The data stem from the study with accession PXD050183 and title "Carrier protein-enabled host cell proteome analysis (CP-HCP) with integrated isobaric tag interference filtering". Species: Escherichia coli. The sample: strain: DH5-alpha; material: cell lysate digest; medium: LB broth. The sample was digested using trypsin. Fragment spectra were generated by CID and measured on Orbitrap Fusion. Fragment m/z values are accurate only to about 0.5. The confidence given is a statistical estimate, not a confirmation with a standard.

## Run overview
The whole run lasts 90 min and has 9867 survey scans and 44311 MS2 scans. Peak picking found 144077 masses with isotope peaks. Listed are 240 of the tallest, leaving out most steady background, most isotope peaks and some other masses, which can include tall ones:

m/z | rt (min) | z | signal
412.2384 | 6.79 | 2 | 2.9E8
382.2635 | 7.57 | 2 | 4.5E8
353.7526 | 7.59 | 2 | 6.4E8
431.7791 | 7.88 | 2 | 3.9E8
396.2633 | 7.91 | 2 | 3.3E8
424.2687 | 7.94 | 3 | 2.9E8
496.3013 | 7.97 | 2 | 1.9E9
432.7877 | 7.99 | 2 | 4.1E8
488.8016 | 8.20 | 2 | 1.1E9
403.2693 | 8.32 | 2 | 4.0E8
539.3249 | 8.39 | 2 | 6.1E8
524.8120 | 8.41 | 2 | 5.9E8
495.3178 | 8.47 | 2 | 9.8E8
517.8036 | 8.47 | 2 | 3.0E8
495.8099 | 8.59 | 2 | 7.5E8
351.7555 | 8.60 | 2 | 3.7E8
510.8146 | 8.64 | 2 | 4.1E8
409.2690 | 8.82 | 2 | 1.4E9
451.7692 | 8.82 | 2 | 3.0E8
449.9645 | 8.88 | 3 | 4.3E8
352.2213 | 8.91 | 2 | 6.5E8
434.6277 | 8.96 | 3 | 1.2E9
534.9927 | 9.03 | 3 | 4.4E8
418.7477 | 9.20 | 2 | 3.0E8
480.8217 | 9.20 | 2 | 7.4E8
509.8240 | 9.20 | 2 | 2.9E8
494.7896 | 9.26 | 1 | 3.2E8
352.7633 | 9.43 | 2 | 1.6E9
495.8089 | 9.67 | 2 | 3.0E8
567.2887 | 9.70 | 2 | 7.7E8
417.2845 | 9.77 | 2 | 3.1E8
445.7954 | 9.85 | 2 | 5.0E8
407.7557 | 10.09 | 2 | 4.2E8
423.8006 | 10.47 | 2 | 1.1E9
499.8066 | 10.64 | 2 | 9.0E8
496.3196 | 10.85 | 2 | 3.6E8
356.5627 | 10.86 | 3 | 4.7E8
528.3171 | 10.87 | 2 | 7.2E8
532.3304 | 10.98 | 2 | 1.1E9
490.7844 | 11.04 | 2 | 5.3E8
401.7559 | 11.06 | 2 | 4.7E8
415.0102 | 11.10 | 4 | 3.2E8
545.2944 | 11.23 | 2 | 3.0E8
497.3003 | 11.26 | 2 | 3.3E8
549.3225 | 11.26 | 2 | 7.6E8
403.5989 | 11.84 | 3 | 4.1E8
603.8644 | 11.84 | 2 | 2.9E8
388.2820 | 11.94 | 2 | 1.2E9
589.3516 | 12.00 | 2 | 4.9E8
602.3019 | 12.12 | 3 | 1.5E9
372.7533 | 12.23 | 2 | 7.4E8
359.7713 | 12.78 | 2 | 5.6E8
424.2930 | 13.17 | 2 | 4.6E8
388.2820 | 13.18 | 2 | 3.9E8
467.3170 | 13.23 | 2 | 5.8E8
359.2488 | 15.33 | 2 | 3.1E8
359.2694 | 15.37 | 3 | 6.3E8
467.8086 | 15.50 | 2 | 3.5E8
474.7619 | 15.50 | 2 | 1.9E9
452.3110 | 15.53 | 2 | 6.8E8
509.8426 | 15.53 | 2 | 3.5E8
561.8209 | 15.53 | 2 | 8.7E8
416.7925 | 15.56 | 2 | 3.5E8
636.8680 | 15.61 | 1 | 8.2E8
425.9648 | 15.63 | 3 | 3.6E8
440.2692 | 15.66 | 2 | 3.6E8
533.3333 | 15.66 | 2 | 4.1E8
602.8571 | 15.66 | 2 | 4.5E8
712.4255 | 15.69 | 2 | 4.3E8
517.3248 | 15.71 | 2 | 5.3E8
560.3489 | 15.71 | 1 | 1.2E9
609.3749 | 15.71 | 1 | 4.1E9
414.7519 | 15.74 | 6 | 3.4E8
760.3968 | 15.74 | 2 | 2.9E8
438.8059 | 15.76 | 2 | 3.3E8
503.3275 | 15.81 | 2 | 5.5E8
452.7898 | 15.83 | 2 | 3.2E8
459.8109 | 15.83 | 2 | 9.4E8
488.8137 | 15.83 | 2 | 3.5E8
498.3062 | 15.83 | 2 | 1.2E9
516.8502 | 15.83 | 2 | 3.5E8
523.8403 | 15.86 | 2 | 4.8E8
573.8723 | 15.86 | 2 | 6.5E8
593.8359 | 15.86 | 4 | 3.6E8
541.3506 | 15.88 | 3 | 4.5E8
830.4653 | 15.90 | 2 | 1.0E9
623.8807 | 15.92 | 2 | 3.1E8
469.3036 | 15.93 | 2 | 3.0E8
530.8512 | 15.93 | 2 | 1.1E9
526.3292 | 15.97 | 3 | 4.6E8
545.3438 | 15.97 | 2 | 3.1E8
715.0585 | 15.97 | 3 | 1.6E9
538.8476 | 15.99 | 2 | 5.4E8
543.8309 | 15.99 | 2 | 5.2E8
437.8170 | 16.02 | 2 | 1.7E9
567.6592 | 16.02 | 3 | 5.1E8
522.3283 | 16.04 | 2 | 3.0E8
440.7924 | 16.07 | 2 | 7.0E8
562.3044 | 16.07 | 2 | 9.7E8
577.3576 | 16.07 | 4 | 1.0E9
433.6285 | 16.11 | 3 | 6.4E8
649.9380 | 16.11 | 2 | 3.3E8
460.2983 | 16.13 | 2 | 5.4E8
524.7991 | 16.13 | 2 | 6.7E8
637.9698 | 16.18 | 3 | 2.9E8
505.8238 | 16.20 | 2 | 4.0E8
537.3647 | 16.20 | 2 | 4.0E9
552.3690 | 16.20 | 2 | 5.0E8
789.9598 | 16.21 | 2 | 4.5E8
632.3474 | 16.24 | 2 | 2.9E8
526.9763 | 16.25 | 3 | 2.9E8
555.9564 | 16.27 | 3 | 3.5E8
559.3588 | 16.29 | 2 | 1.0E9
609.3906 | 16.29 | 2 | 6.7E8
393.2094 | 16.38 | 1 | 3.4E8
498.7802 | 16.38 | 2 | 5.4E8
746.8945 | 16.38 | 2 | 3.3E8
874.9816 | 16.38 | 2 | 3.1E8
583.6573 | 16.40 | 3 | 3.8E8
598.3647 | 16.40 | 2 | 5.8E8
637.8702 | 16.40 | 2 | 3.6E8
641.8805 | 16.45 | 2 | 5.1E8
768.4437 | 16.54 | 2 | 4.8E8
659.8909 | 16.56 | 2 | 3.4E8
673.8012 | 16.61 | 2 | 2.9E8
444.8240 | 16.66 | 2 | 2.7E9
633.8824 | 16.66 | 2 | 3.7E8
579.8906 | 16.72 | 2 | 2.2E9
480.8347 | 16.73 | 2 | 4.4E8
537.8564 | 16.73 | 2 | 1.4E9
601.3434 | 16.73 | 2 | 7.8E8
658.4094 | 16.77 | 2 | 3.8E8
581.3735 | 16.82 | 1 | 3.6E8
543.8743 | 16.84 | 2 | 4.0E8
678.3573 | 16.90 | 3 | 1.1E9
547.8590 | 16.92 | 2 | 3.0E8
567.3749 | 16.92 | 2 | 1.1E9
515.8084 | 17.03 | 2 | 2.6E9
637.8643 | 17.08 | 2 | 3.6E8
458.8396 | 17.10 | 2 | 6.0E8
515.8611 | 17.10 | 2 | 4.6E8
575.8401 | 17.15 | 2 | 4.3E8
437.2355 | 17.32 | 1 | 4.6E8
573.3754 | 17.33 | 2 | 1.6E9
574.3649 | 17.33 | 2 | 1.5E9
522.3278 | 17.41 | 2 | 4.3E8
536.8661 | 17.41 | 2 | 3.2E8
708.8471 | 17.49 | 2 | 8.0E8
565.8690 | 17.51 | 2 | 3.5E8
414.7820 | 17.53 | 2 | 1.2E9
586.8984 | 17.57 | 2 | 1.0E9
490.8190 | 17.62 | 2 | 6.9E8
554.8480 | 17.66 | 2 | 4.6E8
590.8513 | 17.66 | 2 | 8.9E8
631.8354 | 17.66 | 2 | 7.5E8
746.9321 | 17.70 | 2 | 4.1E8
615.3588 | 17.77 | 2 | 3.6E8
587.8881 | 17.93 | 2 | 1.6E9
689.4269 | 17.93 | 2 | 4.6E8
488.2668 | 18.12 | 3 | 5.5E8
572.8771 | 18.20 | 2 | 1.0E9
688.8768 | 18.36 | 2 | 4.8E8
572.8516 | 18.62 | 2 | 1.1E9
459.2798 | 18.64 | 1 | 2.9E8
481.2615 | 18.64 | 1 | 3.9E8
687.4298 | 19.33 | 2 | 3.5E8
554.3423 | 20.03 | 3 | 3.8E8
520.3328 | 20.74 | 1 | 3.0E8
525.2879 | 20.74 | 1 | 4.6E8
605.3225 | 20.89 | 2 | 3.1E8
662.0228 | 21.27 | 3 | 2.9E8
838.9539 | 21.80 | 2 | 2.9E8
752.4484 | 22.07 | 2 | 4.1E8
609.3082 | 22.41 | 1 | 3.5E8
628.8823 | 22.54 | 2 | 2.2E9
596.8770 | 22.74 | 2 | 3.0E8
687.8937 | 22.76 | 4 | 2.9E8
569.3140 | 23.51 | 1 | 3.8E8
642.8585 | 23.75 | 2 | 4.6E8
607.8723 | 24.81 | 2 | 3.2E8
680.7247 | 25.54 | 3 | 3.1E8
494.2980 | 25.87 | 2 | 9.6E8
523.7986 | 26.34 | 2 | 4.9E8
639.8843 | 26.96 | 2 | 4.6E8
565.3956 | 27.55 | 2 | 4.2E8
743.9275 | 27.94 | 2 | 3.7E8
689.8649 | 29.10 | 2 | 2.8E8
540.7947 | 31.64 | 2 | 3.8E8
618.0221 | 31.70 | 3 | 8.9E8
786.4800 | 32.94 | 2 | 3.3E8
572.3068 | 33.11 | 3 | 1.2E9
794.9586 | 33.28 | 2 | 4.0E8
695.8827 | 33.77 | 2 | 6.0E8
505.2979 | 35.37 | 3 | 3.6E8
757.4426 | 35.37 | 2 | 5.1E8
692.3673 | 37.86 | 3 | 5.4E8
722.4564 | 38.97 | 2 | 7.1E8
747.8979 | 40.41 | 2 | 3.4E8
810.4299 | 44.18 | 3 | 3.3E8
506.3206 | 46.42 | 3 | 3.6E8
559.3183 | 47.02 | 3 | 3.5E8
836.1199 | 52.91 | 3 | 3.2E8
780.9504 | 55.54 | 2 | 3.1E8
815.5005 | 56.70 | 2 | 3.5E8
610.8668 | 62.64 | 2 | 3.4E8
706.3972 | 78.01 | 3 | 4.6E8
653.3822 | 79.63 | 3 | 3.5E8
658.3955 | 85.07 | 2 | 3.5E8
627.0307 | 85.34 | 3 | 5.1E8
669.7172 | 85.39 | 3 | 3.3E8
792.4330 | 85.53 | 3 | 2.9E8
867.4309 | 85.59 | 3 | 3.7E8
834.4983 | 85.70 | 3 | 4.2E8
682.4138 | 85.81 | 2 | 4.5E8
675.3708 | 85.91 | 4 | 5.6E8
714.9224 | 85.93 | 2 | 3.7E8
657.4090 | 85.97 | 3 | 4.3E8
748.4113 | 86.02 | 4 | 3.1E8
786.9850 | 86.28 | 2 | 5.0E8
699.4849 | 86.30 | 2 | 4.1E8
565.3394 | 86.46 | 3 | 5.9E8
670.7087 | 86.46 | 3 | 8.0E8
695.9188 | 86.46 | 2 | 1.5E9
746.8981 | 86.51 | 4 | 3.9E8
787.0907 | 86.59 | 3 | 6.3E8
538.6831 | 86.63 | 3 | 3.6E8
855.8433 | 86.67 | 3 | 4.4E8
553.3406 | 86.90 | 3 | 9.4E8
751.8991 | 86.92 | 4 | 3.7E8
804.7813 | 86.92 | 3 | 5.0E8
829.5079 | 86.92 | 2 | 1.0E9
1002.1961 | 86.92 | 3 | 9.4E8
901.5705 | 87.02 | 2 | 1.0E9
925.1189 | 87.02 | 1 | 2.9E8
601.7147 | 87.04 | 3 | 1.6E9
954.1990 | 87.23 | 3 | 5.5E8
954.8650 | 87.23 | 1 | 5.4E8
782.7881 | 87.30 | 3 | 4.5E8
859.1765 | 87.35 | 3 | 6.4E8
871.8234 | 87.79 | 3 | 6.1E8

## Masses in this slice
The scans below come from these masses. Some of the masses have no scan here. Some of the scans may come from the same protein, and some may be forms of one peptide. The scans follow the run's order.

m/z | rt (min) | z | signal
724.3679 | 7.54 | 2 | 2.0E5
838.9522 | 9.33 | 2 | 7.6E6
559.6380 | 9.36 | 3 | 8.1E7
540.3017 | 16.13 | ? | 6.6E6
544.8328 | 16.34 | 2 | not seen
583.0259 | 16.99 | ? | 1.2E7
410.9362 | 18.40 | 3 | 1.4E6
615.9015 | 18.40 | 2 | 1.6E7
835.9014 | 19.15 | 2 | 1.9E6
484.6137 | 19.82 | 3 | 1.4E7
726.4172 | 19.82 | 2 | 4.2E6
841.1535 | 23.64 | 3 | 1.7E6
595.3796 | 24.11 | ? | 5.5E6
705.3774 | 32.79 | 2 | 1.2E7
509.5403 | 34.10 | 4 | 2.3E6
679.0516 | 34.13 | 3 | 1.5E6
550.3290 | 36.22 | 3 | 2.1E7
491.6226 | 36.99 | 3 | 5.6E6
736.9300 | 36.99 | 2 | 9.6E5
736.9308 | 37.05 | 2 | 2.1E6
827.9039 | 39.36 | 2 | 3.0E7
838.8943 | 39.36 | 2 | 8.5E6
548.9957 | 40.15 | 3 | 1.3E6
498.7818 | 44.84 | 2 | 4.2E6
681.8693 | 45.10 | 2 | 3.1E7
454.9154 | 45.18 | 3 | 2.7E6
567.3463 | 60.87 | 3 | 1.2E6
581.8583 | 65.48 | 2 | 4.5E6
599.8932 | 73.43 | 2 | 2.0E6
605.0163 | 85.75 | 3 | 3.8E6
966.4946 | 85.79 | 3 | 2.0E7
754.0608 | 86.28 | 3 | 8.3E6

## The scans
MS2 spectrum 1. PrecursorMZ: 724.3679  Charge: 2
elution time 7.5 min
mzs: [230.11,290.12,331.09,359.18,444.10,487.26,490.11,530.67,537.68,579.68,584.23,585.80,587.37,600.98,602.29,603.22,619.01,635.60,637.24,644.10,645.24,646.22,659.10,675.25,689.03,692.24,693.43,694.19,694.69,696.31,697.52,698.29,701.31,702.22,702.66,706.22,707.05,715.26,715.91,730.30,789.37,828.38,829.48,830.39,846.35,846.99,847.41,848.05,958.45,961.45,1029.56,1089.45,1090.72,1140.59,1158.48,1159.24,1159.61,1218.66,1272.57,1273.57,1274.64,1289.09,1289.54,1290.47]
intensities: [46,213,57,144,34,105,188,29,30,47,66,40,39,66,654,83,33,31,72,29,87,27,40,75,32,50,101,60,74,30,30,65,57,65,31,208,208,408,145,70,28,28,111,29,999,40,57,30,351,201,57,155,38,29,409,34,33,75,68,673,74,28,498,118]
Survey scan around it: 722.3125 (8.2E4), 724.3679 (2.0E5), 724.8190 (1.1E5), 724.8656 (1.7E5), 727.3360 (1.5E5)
Interpretation: EK(tmt)DGAVEAEDR (0.98)
Protein: Trigger factor (tig, P0A851)
Identified fragments: {"290.12": "y2", "487.26": "b2", "490.11": "y4", "584.23": "b3-H2O", "602.29": "b3", "603.22": "b3 iso1", "701.31": "y6-NH3", "715.26": "precursor-H2O 2+", "730.30": "b5", "789.37": "y7", "828.38": "y8-H2O", "829.48": "b6", "830.39": "b6 iso1", "846.35": "y8", "958.45": "b7", "961.45": "y9", "1029.56": "b8", "1140.59": "b9-H2O", "1158.48": "b9", "1273.57": "b10", "1274.64": "b10 iso1"}

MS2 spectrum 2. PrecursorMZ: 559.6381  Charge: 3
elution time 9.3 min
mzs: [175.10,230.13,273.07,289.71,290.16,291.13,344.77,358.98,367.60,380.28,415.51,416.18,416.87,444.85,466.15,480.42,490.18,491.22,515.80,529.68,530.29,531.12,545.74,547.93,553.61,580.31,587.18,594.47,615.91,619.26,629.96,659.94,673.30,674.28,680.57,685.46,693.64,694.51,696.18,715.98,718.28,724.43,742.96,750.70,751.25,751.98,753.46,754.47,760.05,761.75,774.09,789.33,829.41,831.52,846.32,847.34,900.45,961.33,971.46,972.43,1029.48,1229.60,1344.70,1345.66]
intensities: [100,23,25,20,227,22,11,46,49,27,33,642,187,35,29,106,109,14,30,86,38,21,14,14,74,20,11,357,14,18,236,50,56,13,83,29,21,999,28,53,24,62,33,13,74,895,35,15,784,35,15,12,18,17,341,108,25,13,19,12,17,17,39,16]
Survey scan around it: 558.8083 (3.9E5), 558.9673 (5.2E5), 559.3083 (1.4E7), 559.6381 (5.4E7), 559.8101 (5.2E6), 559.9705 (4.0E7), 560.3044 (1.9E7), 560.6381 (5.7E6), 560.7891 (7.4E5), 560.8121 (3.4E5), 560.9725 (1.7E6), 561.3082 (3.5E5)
Relative to scan 1, this peptide measures about 229.17 Da heavier. Shared peaks include scan 1's y2, y4, y7, y8 and y9.
Interpretation: (tmt)-EK(tmt)DGAVEAEDR (0.99)
Protein: Trigger factor (tig, P0A851)
Identified fragments: {"175.10": "y1", "273.07": "y2-NH3", "290.16": "y2", "416.18": "b3 2+", "444.85": "b4 2+", "480.42": "b5 2+", "490.18": "y4", "491.22": "y4 iso1", "529.68": "b6 2+", "553.61": "precursor-H2O 3+", "594.47": "b7 2+", "619.26": "y5", "629.96": "b8 2+", "659.94": "y10 2+", "685.46": "b9-H2O 2+", "694.51": "b9 2+", "718.28": "y6", "742.96": "b10-H2O 2+", "751.98": "b10 2+", "789.33": "y7", "846.32": "y8", "847.34": "y8 iso1", "961.33": "y9"}

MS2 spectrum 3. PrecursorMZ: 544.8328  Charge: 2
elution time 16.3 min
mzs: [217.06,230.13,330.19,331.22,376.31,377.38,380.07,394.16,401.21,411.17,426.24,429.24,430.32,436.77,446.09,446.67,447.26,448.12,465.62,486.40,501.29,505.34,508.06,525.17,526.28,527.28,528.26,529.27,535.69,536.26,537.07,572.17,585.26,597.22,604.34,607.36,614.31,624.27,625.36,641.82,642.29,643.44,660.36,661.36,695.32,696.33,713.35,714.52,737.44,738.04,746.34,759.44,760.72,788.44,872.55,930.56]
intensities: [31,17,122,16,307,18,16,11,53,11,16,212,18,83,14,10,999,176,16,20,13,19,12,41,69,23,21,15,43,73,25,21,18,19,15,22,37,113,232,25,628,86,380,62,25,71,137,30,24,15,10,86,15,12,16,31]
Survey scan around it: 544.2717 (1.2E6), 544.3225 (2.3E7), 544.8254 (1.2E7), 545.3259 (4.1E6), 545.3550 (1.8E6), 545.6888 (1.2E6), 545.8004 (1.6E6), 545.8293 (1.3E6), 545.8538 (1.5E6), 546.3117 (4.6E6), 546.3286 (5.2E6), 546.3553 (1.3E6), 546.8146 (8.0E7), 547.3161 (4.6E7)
Interpretation: SELVNVAK(tmt) (0.99)
Protein: Trigger factor (tig, P0A851)
Identified fragments: {"217.06": "b2", "330.19": "b3", "376.31": "y1", "377.38": "y1 iso1", "401.21": "a4", "429.24": "b4", "436.77": "y6 2+", "447.26": "y2", "448.12": "y2 iso1", "525.17": "b5-H2O", "526.28": "b5-NH3", "527.28": "b5-NH3 iso1", "614.31": "a6", "624.27": "b6-H2O", "625.36": "b6-NH3", "642.29": "b6", "643.44": "b6 iso1", "660.36": "y4", "661.36": "y4 iso1", "695.32": "b7-H2O", "696.33": "b7-NH3", "713.35": "b7", "714.52": "b7 iso1", "759.44": "y5"}

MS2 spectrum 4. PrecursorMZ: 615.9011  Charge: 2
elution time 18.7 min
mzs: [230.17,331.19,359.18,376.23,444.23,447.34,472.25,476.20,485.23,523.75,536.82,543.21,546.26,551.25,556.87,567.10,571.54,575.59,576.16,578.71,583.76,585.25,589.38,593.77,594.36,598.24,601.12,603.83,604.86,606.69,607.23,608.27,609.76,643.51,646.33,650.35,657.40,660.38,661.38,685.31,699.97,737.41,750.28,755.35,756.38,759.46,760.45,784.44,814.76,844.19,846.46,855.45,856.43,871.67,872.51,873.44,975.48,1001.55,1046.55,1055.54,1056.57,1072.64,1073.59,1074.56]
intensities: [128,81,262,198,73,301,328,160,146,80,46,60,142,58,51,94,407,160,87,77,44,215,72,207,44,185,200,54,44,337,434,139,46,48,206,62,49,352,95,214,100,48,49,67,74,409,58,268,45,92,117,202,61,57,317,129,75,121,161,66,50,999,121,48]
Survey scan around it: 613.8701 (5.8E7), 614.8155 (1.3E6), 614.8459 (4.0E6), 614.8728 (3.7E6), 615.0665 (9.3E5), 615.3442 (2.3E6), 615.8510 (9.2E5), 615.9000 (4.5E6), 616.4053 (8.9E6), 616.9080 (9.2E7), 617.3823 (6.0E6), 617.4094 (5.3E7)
Relative to scan 3, this peptide measures about 142.14 Da heavier. The peaks in common include that scan's y1, y2, y4 and y5. Moved by the same mass: that scan's b2 to 359.18 (b1 here), b3 to 472.25 (b2 here), b6 to 784.44 (b5 here), b7 to 855.45 (b6 here).
Interpretation: (tmt)-ELVNVAK(tmt) (0.99)
Protein: Trigger factor (tig, P0A851)
Identified fragments: {"331.19": "a1", "359.18": "b1", "376.23": "y1", "444.23": "a2", "447.34": "y2", "472.25": "b2", "546.26": "y3", "607.23": "precursor-H2O 2+", "657.40": "a4", "660.38": "y4", "661.38": "y4 iso1", "685.31": "b4", "759.46": "y5", "760.45": "y5 iso1", "784.44": "b5", "855.45": "b6", "856.43": "b6 iso1", "872.51": "y6", "873.44": "y6 iso1"}

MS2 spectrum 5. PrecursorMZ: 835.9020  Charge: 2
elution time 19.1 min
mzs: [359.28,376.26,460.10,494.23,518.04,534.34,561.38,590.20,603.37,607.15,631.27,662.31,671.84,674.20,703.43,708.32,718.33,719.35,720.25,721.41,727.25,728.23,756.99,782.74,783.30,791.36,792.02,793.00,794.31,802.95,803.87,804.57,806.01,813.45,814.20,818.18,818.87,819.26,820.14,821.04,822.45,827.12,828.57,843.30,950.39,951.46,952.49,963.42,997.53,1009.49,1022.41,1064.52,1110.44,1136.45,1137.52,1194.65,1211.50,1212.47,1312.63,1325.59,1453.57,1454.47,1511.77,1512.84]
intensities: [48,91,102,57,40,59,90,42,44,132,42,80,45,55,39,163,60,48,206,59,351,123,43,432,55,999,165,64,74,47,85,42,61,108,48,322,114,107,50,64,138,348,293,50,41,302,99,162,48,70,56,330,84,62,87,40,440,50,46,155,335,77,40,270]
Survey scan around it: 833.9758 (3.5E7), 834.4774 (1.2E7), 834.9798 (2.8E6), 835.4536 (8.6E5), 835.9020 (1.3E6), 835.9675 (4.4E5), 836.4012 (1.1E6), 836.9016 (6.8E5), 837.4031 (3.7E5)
Interpretation: (tmt)-ETTFNELM(ox)NQQA (0.99)
Protein: Trigger factor (tig, P0A851)
Identified fragments: {"359.28": "b1", "460.10": "y4 or b2", "561.38": "b3", "590.20": "y5-NH3", "607.15": "y5", "708.32": "b4", "720.25": "y6", "721.41": "y6 iso1", "794.31": "a5", "822.45": "b5", "827.12": "precursor-H2O 2+", "951.46": "b6", "952.49": "b6 iso1", "963.42": "y8", "1064.52": "b7", "1110.44": "y9", "1211.50": "y10", "1212.47": "y10 iso1", "1312.63": "y11", "1325.59": "b9", "1453.57": "b10", "1454.47": "b10 iso1"}

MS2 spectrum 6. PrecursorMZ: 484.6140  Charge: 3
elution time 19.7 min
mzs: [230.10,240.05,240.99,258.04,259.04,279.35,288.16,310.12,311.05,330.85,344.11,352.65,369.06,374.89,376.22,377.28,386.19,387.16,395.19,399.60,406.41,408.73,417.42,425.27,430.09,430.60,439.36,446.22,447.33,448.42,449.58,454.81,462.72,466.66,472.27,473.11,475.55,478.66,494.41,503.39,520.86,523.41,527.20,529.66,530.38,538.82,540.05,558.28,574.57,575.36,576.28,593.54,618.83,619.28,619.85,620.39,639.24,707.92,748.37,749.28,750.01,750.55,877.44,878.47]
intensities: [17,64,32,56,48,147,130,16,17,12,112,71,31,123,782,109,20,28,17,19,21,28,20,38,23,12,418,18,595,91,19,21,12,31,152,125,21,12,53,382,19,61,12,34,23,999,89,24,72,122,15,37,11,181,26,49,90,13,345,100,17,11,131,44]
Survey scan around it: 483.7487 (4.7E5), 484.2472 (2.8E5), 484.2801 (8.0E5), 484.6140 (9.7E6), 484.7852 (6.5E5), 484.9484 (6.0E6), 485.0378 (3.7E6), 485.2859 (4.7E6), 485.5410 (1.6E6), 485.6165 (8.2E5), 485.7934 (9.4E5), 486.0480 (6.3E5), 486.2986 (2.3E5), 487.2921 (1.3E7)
Interpretation: (tmt)-ELFEEQAK(tmt) (0.99)
Protein: Trigger factor (tig, P0A851)
Identified fragments: {"288.16": "y3 2+", "352.65": "y4 2+", "374.89": "b4 2+", "376.22": "y1", "377.28": "y1 iso1", "439.36": "b5 2+", "447.33": "y2", "448.42": "y2 iso1", "472.27": "b2", "503.39": "b6 2+", "538.82": "b7 2+", "558.28": "y3-NH3", "575.36": "y3", "576.28": "y3 iso1", "619.28": "b3", "748.37": "b4", "749.28": "b4 iso1", "877.44": "b5", "878.47": "b5 iso1"}

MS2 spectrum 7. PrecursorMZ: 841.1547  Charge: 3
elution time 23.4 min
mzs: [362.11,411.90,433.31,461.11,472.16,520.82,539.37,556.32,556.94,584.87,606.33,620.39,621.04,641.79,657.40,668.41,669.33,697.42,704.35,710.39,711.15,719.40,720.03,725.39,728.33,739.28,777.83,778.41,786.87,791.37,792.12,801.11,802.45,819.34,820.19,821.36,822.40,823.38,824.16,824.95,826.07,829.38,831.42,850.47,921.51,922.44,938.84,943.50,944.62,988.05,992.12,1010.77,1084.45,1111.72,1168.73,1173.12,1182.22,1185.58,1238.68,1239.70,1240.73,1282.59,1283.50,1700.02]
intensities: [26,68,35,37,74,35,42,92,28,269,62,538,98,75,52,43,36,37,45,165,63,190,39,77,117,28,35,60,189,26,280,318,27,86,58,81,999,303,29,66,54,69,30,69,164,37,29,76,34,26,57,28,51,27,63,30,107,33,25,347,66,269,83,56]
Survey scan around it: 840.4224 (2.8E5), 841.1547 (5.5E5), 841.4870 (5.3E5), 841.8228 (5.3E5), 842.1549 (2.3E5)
Interpretation: (tmt)-EK(tmt)INPAGAPTYVPGEYK(tmt) (0.99)
Protein: Trigger factor (tig, P0A851)
Identified fragments: {"520.82": "b5 2+", "539.37": "y2", "556.32": "b6 2+", "584.87": "b7 2+ or y8-NH3 2+", "620.39": "b8 2+", "641.79": "y9 2+", "710.39": "b10-H2O 2+", "719.40": "b10 2+", "725.39": "y4", "792.12": "b11-H2O 2+", "801.11": "b11 2+", "822.40": "y5", "823.38": "y5 iso1", "829.38": "b3", "850.47": "b12 2+", "921.51": "y6", "922.44": "y6 iso1", "943.50": "b4", "944.62": "b4 iso1", "992.12": "b15 2+", "1084.45": "y7", "1111.72": "b6", "1168.73": "b7", "1185.58": "y8", "1239.70": "b8", "1240.73": "b8 iso1", "1282.59": "y9", "1283.50": "y9 iso1", "1700.02": "b12"}

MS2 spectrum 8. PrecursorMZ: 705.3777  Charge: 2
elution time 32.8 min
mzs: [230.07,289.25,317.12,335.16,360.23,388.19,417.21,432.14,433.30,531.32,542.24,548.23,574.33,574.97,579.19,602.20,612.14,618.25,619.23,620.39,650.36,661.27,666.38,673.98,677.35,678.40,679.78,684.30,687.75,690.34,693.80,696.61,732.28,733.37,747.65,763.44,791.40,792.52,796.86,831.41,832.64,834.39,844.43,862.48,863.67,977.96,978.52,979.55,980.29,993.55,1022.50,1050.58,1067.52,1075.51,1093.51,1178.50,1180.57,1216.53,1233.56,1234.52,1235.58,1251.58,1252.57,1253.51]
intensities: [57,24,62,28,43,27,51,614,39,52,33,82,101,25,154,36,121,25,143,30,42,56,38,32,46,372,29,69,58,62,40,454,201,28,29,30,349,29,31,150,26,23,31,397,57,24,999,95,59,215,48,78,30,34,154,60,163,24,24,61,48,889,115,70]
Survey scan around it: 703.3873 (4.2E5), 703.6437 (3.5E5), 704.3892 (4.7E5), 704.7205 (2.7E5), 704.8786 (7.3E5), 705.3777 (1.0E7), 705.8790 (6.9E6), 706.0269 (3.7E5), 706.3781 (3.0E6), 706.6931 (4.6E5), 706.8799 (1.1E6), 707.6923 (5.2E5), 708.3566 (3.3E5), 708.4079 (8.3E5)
Interpretation: (tmt)-SDFVLAMGQGR (0.99)
Protein: Trigger factor (tig, P0A851)
Identified fragments: {"289.25": "a1", "317.12": "b1", "360.23": "y3", "417.21": "y4", "432.14": "b2", "433.30": "b2 iso1", "548.23": "y5", "579.19": "b3", "602.20": "y6-NH3", "619.23": "y6", "620.39": "y6 iso1", "650.36": "a4", "678.40": "b4", "696.61": "precursor-H2O 2+", "732.28": "y7", "733.37": "y7 iso1", "763.44": "a5", "791.40": "b5", "792.52": "b5 iso1", "831.41": "y8", "844.43": "b6-H2O", "862.48": "b6", "863.67": "b6 iso1", "978.52": "y9", "979.55": "y9 iso1", "993.55": "b7", "1022.50": "a8", "1050.58": "b8", "1075.51": "y10-H2O", "1093.51": "y10", "1178.50": "b9", "1235.58": "b10"}

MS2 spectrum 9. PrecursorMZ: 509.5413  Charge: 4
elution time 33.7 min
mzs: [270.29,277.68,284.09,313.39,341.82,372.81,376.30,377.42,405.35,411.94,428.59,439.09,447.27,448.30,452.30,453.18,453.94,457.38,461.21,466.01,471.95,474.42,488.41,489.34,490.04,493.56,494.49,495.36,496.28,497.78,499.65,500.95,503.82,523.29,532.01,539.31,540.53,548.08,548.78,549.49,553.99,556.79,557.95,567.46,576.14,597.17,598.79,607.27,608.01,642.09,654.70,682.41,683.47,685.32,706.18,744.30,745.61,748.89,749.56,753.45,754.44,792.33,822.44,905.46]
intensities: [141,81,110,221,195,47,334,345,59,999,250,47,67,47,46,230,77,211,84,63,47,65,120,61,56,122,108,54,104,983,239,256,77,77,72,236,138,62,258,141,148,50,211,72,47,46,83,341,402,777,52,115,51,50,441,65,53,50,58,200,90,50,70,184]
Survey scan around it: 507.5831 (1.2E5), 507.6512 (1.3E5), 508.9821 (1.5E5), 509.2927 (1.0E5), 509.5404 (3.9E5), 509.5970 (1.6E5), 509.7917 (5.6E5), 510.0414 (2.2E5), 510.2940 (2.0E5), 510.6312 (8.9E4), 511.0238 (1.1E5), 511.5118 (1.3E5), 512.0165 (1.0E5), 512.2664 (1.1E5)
Compared with scan 7, the neutral mass is about 486.31 Da lighter. The peaks in common include scan 7's y2, y5 and y9 2+. Shifted by that mass, divided by the ion's charge: that scan's b4 to 457.38 (b2 here), b6 2+ to 313.39 (b4 2+ here), b7 to 682.41 (b5 here), b8 to 753.45 (b6 here), b8 2+ to 377.42 (b6 2+ here).
Interpretation: (tmt)-INPAGAPTYVPGEYK(tmt) (0.99)
Protein: Trigger factor (tig, P0A851)
Identified fragments: {"270.29": "y2 2+", "313.39": "b4 2+", "341.82": "b5 2+", "376.30": "y1", "377.42": "b6 2+", "411.94": "y5 2+", "457.38": "b2", "539.31": "y2", "548.78": "b9-H2O 2+", "557.95": "b9 2+", "607.27": "b10 2+", "642.09": "y9 2+", "682.41": "b5", "683.47": "b5 iso1", "706.18": "y11 2+", "748.89": "b13 2+", "753.45": "b6", "754.44": "b6 iso1", "822.44": "y5"}

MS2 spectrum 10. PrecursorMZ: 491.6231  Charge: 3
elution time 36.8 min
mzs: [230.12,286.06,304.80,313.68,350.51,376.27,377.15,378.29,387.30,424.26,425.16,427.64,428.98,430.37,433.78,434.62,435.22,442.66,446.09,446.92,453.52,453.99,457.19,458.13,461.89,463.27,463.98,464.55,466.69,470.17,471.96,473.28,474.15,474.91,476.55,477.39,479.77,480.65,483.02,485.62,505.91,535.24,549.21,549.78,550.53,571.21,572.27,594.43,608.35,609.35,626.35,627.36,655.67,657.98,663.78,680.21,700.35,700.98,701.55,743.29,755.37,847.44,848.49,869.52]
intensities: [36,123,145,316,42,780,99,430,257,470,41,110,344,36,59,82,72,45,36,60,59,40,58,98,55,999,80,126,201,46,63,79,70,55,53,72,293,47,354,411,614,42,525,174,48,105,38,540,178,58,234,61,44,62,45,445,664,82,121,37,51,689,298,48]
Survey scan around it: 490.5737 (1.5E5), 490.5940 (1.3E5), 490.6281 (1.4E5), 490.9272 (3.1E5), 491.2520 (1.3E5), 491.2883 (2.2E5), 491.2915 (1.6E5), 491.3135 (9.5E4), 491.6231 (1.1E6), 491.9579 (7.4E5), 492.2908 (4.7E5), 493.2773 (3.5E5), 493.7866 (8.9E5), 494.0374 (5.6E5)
Interpretation: (tmt)-EVIEFYSK(tmt) (0.99)
Protein: Trigger factor (tig, P0A851)
Identified fragments: {"313.68": "y3 2+", "376.27": "y1", "377.15": "y1 iso1", "387.30": "y4 2+", "424.26": "b5 2+", "458.13": "b2", "463.27": "y2", "485.62": "precursor-H2O 3+", "505.91": "b6 2+", "549.21": "b7 2+", "571.21": "b3", "572.27": "b3 iso1", "608.35": "y3-H2O", "626.35": "y3", "627.36": "y3 iso1", "700.35": "b4", "755.37": "y4-H2O", "847.44": "b5", "848.49": "b5 iso1"}

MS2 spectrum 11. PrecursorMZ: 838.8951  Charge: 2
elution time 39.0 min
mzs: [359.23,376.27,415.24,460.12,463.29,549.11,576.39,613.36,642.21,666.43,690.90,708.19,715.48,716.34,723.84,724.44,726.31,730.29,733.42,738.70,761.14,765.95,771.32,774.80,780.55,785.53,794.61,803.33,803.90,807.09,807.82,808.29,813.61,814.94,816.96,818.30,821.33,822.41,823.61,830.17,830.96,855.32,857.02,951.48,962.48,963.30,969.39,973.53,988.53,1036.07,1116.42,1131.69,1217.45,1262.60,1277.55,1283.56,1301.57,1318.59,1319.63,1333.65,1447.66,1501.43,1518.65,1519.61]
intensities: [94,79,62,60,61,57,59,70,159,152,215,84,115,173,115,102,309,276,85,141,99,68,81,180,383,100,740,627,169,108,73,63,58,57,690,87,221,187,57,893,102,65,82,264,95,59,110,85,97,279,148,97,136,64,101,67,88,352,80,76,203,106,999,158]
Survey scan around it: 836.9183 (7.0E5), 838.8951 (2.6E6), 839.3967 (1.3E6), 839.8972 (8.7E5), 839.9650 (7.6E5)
Relative to scan 5, the neutral mass is about 5.99 Da heavier. Recurring here: scan 5's b1, b4 and b5. Moved by the same mass: scan 5's y8 to 969.39, y9 to 1116.42, y10 to 1217.45, y11 to 1318.59.
Interpretation: (tmt)-ETTFNELMNQQA with a sodium ion in place of a proton (+21.982 Da); the site is not settled (0.90)
Protein: Trigger factor (tig, P0A851)
Identified fragments: {"359.23": "b1", "708.19": "b4", "822.41": "b5", "830.17": "precursor-H2O 2+", "855.32": "y7", "969.39": "y8", "973.53": "b6", "1116.42": "y9", "1217.45": "y10", "1301.57": "y11-NH3", "1318.59": "y11", "1319.63": "y11 iso1"}

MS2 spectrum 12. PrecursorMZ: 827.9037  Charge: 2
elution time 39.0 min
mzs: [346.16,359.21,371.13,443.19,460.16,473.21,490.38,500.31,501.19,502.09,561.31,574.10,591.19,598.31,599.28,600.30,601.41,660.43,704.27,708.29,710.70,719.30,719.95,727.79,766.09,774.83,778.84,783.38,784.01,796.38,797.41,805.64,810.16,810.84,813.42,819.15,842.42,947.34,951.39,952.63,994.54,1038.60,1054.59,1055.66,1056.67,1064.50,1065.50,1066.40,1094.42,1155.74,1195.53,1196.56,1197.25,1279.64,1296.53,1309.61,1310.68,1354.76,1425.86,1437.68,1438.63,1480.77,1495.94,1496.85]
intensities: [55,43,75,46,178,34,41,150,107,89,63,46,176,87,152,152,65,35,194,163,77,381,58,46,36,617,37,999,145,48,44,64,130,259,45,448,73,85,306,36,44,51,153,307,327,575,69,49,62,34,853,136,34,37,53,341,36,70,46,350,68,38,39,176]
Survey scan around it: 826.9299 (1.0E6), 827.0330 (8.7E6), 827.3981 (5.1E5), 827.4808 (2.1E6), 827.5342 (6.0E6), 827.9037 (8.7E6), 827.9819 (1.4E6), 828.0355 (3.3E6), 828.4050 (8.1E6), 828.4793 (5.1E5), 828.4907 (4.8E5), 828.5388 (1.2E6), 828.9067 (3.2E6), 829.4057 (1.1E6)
Compared with scan 5, the neutral mass is about 16.00 Da lighter. The peaks in common include that scan's b1, b3, b4, b6 and b7. Shifted by that mass: scan 5's b9 to 1309.61, b10 to 1437.68, y5 to 591.19, y6 to 704.27, y8 to 947.34.
Interpretation: (tmt)-ETTFNELMNQQA (0.99)
Protein: Trigger factor (tig, P0A851)
Identified fragments: {"346.16": "y3", "359.21": "b1", "460.16": "y4 or b2", "561.31": "b3", "574.10": "y5-NH3", "591.19": "y5", "704.27": "y6", "708.29": "b4", "819.15": "precursor-H2O 2+", "947.34": "y8", "951.39": "b6", "1064.50": "b7", "1065.50": "b7 iso1", "1094.42": "y9", "1195.53": "y10", "1196.56": "y10 iso1", "1296.53": "y11", "1309.61": "b9", "1310.68": "b9 iso1", "1437.68": "b10", "1438.63": "b10 iso1"}

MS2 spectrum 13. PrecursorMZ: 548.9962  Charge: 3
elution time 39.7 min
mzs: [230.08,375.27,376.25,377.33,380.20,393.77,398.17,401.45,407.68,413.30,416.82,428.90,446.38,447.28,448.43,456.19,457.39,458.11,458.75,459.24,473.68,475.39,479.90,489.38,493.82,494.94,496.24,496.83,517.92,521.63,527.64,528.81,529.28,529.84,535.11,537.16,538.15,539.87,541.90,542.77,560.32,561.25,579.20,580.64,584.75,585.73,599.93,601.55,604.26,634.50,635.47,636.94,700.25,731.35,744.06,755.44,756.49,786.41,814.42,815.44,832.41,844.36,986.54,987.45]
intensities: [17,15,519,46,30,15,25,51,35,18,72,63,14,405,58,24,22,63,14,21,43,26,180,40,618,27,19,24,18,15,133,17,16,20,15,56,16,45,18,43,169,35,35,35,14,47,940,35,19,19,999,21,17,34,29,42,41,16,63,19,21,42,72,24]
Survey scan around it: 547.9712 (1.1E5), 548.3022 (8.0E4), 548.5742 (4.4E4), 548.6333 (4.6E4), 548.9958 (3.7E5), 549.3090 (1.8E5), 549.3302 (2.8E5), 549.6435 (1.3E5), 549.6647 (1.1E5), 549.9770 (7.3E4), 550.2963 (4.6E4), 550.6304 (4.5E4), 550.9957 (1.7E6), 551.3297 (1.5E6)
Interpretation: (tmt)-EEQAVEAVLAK(tmt) (0.99)
Protein: Trigger factor (tig, P0A851)
Identified fragments: {"376.25": "y1", "377.33": "y1 iso1", "447.28": "y2", "448.43": "y2 iso1", "479.90": "y7 2+", "493.82": "b7 2+", "560.32": "y3", "561.25": "y3 iso1", "599.93": "b9 2+", "635.47": "b10 2+", "986.54": "b7", "987.45": "b7 iso1"}

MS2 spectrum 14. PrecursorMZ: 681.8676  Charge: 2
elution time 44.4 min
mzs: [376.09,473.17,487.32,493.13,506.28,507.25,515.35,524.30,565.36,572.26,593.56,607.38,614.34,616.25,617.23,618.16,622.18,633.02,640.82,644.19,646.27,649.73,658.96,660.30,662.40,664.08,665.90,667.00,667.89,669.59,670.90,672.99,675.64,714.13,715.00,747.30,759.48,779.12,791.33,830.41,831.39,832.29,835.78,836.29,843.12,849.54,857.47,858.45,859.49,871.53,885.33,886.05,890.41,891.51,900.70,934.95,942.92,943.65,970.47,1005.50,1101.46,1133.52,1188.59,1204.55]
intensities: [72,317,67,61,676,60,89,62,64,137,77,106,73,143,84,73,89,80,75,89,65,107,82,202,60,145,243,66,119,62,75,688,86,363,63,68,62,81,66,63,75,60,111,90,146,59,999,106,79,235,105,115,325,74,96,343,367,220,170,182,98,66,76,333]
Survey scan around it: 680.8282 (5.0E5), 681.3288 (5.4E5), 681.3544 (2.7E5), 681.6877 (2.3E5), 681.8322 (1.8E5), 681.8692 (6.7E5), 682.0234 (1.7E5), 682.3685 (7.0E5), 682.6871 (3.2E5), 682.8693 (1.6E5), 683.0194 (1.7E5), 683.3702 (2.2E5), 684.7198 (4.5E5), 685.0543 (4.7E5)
Interpretation: (tmt)-QDVLGDLMSR (0.99)
Protein: Trigger factor (tig, P0A851)
Identified fragments: {"376.09": "y3-NH3", "473.17": "b2", "506.28": "y4", "507.25": "y4 iso1", "572.26": "b3", "660.30": "y6-H2O", "672.99": "precursor-H2O 2+", "791.33": "y7", "857.47": "b6", "858.45": "b6 iso1", "890.41": "y8", "891.51": "y8 iso1", "970.47": "b7", "1005.50": "y9", "1101.46": "b8", "1188.59": "b9"}

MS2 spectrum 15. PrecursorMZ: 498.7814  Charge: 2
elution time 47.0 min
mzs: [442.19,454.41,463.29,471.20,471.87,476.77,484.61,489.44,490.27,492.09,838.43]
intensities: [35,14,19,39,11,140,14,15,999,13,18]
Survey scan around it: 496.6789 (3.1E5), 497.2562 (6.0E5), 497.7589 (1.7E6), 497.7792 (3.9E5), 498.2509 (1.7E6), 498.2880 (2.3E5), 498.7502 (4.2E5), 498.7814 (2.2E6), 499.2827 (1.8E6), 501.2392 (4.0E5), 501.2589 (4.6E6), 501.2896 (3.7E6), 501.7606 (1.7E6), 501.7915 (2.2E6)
Interpretation: unidentified

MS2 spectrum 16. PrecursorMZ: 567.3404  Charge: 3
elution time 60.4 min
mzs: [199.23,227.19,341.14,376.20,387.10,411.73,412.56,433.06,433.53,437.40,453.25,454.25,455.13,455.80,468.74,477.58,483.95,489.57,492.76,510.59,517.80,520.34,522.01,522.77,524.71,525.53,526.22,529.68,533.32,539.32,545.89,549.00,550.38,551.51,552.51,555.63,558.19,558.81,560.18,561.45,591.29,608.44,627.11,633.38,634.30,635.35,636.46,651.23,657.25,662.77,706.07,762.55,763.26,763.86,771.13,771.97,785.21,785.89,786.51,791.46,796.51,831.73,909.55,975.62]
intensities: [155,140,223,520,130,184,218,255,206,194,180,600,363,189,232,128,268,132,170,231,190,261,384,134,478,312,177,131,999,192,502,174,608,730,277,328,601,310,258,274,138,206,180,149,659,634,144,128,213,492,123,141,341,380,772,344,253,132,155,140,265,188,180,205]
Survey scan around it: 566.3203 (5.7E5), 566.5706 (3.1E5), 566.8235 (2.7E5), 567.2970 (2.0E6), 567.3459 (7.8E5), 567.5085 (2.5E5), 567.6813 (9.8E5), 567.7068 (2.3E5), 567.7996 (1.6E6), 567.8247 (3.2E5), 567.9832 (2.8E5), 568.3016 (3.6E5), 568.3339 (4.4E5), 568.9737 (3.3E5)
Interpretation: (tmt)-ADLGPLIGVDSGK(tmt) (0.99)
Protein: AsmA family protein YhjG (yhjG, P37645)
Identified fragments: {"376.20": "y1", "453.25": "y7 2+", "483.95": "b8 2+", "520.34": "y3", "533.32": "b9 2+", "558.19": "y9 2+", "561.45": "precursor-H2O 3+", "634.30": "b11 2+", "662.77": "b12 2+", "791.46": "y6", "796.51": "b6", "909.55": "b7"}

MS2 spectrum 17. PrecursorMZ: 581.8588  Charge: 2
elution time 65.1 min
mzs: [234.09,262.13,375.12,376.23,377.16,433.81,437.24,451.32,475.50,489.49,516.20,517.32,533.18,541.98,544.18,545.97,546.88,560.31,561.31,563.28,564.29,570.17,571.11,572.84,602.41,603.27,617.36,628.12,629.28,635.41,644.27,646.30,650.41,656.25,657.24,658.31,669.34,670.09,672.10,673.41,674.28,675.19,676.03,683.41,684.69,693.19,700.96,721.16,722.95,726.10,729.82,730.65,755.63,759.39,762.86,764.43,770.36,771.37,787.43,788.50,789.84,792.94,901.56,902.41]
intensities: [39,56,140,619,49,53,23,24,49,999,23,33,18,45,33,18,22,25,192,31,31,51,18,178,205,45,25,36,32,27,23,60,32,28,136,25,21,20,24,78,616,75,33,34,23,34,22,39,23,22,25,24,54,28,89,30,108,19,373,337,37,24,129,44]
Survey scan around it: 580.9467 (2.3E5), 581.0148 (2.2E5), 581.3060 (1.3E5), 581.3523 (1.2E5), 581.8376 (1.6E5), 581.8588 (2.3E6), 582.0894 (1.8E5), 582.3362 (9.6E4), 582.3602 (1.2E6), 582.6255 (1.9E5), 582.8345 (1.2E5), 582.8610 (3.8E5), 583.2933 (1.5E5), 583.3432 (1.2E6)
Interpretation: NFIDAIIK(tmt) (0.99)
Protein: Trigger factor (tig, P0A851)
Identified fragments: {"234.09": "a2", "262.13": "b2", "375.12": "b3", "376.23": "y1", "377.16": "y1 iso1", "489.49": "y2", "544.18": "b5-NH3", "561.31": "b5", "572.84": "precursor-H2O 2+", "602.41": "y3", "603.27": "y3 iso1", "646.30": "a6", "656.25": "b6-H2O", "657.24": "b6-NH3", "658.31": "b6-NH3 iso1", "673.41": "y4", "674.28": "b6", "675.19": "b6 iso1", "759.39": "a7", "770.36": "b7-NH3", "787.43": "b7", "788.50": "y5", "901.56": "y6", "902.41": "y6 iso1"}

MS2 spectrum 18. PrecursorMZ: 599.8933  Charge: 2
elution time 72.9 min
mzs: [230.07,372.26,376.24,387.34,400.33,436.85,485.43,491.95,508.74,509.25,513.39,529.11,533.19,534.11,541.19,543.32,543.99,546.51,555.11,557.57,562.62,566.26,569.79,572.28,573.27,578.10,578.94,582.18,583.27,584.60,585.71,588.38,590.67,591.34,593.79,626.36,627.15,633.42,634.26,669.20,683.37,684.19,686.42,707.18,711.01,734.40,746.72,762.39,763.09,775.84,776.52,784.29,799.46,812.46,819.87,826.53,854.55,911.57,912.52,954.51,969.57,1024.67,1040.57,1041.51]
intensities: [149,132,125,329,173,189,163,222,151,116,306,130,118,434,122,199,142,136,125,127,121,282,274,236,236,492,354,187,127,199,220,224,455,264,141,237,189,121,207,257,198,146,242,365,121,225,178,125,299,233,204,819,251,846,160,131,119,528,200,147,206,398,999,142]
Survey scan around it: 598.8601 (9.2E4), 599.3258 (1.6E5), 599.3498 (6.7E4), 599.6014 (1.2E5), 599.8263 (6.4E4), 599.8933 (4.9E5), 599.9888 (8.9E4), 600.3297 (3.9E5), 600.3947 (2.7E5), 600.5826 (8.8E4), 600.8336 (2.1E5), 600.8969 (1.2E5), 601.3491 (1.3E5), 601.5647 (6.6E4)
Interpretation: (tmt)-GLLLGEVIR (0.99)
Protein: Trigger factor (tig, P0A851)
Identified fragments: {"372.26": "a2", "387.34": "y3", "400.33": "b2 or y7 2+", "485.43": "a3", "513.39": "b3", "573.27": "y5", "590.67": "precursor-H2O 2+", "626.36": "b4", "683.37": "b5", "686.42": "y6", "799.46": "y7", "812.46": "b6", "911.57": "b7", "1024.67": "b8"}

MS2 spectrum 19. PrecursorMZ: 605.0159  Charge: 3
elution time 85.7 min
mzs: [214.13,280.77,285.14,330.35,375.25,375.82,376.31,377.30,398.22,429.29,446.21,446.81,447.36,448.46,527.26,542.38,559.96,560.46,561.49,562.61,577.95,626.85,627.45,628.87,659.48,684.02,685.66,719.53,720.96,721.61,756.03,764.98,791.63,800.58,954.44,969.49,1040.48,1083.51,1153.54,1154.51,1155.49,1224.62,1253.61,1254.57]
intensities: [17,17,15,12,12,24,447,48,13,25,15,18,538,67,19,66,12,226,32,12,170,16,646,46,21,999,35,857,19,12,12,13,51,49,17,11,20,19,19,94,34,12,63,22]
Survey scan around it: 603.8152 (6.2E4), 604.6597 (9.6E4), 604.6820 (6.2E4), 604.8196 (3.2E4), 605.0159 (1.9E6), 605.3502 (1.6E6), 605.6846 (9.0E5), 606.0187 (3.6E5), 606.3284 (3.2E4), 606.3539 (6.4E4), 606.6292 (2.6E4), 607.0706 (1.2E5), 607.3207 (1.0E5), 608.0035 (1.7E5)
Against scan 13, this peptide measures about 168.06 Da heavier. The peaks in common include that scan's y1, y2 and y3. Moved by the same mass, divided by the ion's charge: that scan's b7 to 1154.51 (b11 here), b7 2+ to 577.95 (b11 2+ here), b9 2+ to 684.02 (b13 2+ here), b10 2+ to 719.53 (b14 2+ here).
Interpretation: NVALEEQAVEAVLAK(tmt) (0.99)
Protein: Trigger factor (tig, P0A851)
Identified fragments: {"214.13": "b2", "285.14": "b3", "376.31": "y1", "377.30": "y1 iso1", "398.22": "b4", "429.29": "y2-H2O", "447.36": "y2", "448.46": "y2 iso1", "527.26": "b5", "560.46": "y3", "561.49": "y3 iso1", "577.95": "b11 2+", "627.45": "b12 2+", "659.48": "y4", "684.02": "b13 2+", "719.53": "b14 2+", "791.63": "y13-H2O 2+", "800.58": "y13 2+", "954.44": "b9", "1083.51": "b10", "1154.51": "b11", "1155.49": "b11 iso1", "1253.61": "b12", "1254.57": "b12 iso1"}

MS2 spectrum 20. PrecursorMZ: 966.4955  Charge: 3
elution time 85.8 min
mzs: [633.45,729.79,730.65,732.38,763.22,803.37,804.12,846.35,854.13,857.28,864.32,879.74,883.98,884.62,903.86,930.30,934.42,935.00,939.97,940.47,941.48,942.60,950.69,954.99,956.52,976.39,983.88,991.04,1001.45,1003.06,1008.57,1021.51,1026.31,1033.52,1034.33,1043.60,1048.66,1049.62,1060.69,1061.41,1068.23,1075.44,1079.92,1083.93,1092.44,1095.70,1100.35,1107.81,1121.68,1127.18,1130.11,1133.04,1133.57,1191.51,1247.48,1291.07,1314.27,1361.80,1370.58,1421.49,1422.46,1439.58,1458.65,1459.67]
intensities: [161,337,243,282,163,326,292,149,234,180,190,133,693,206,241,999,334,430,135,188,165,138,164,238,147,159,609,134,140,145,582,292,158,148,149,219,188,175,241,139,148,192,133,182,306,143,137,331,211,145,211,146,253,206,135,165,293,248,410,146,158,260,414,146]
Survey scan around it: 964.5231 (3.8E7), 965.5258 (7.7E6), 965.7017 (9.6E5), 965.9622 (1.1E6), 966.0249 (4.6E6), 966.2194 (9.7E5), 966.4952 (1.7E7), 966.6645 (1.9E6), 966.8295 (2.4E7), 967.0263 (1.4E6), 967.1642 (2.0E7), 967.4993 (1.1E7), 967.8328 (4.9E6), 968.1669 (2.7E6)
Interpretation: (tmt)-AGEEFTIDVTFPEEYHAENLK(tmt) (0.90)
Protein: Trigger factor (tig, P0A851)
Identified fragments: {"729.79": "y10 2+", "732.38": "y4", "763.22": "b5", "803.37": "y5", "846.35": "b6-H2O", "854.13": "y12 2+", "864.32": "b6", "903.86": "y13 2+", "940.47": "y6", "1008.57": "y15-H2O 2+", "1068.23": "y16 2+", "1083.93": "b17 2+", "1092.44": "b8", "1191.51": "b9", "1439.58": "b11", "1458.65": "y10", "1459.67": "y10 iso1"}

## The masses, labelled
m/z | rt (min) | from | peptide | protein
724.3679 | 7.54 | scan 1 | EK(tmt)DGAVEAEDR | tig
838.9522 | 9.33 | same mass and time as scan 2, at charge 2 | (tmt)-EK(tmt)DGAVEAEDR | tig
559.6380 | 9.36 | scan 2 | (tmt)-EK(tmt)DGAVEAEDR | tig
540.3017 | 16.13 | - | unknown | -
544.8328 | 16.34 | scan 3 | SELVNVAK(tmt) | tig
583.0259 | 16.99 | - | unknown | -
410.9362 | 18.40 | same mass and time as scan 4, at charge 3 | (tmt)-ELVNVAK(tmt) | tig
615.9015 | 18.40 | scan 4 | (tmt)-ELVNVAK(tmt) | tig
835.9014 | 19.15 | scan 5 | (tmt)-ETTFNELM(ox)NQQA | tig
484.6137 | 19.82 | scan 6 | (tmt)-ELFEEQAK(tmt) | tig
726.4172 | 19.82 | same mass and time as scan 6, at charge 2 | (tmt)-ELFEEQAK(tmt) | tig
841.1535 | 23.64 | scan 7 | (tmt)-EK(tmt)INPAGAPTYVPGEYK(tmt) | tig
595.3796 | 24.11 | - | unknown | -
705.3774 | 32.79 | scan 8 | (tmt)-SDFVLAMGQGR | tig
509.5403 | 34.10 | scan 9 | (tmt)-INPAGAPTYVPGEYK(tmt) | tig
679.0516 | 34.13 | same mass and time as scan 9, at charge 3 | (tmt)-INPAGAPTYVPGEYK(tmt) | tig
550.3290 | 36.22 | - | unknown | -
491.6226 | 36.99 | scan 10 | (tmt)-EVIEFYSK(tmt) | tig
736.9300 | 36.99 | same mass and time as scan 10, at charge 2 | (tmt)-EVIEFYSK(tmt) | tig
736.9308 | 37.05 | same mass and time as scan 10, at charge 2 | (tmt)-EVIEFYSK(tmt) | tig
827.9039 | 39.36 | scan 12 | (tmt)-ETTFNELMNQQA | tig
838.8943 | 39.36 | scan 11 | (tmt)-ETTFNELMNQQA with a sodium ion in place of a proton (+21.982 Da) (unlocalised) | tig
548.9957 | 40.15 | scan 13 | (tmt)-EEQAVEAVLAK(tmt) | tig
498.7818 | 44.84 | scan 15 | unknown | -
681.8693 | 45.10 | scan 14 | (tmt)-QDVLGDLMSR | tig
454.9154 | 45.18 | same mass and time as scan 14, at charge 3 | (tmt)-QDVLGDLMSR | tig
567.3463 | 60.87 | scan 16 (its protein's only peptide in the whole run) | (tmt)-ADLGPLIGVDSGK(tmt) | yhjG (rests on one peptide)
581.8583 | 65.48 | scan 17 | NFIDAIIK(tmt) | tig
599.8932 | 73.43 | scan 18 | (tmt)-GLLLGEVIR | tig
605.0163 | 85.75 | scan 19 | NVALEEQAVEAVLAK(tmt) | tig
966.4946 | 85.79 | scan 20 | (tmt)-AGEEFTIDVTFPEEYHAENLK(tmt) | tig
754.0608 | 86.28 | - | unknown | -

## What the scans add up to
- Scans 1, 2, 3, 4, 5, 6, 7, 8, 9, 10, 11, 12, 13, 14, 17, 18, 19 and 20: 15 peptides of Trigger factor (tig, P0A851). These scans cover residues 30-37, 64-98, 153-163, 183-193, 207-227, 335-342, 348-356, 383-390, 400-414 and 421-432 of its 432 residues.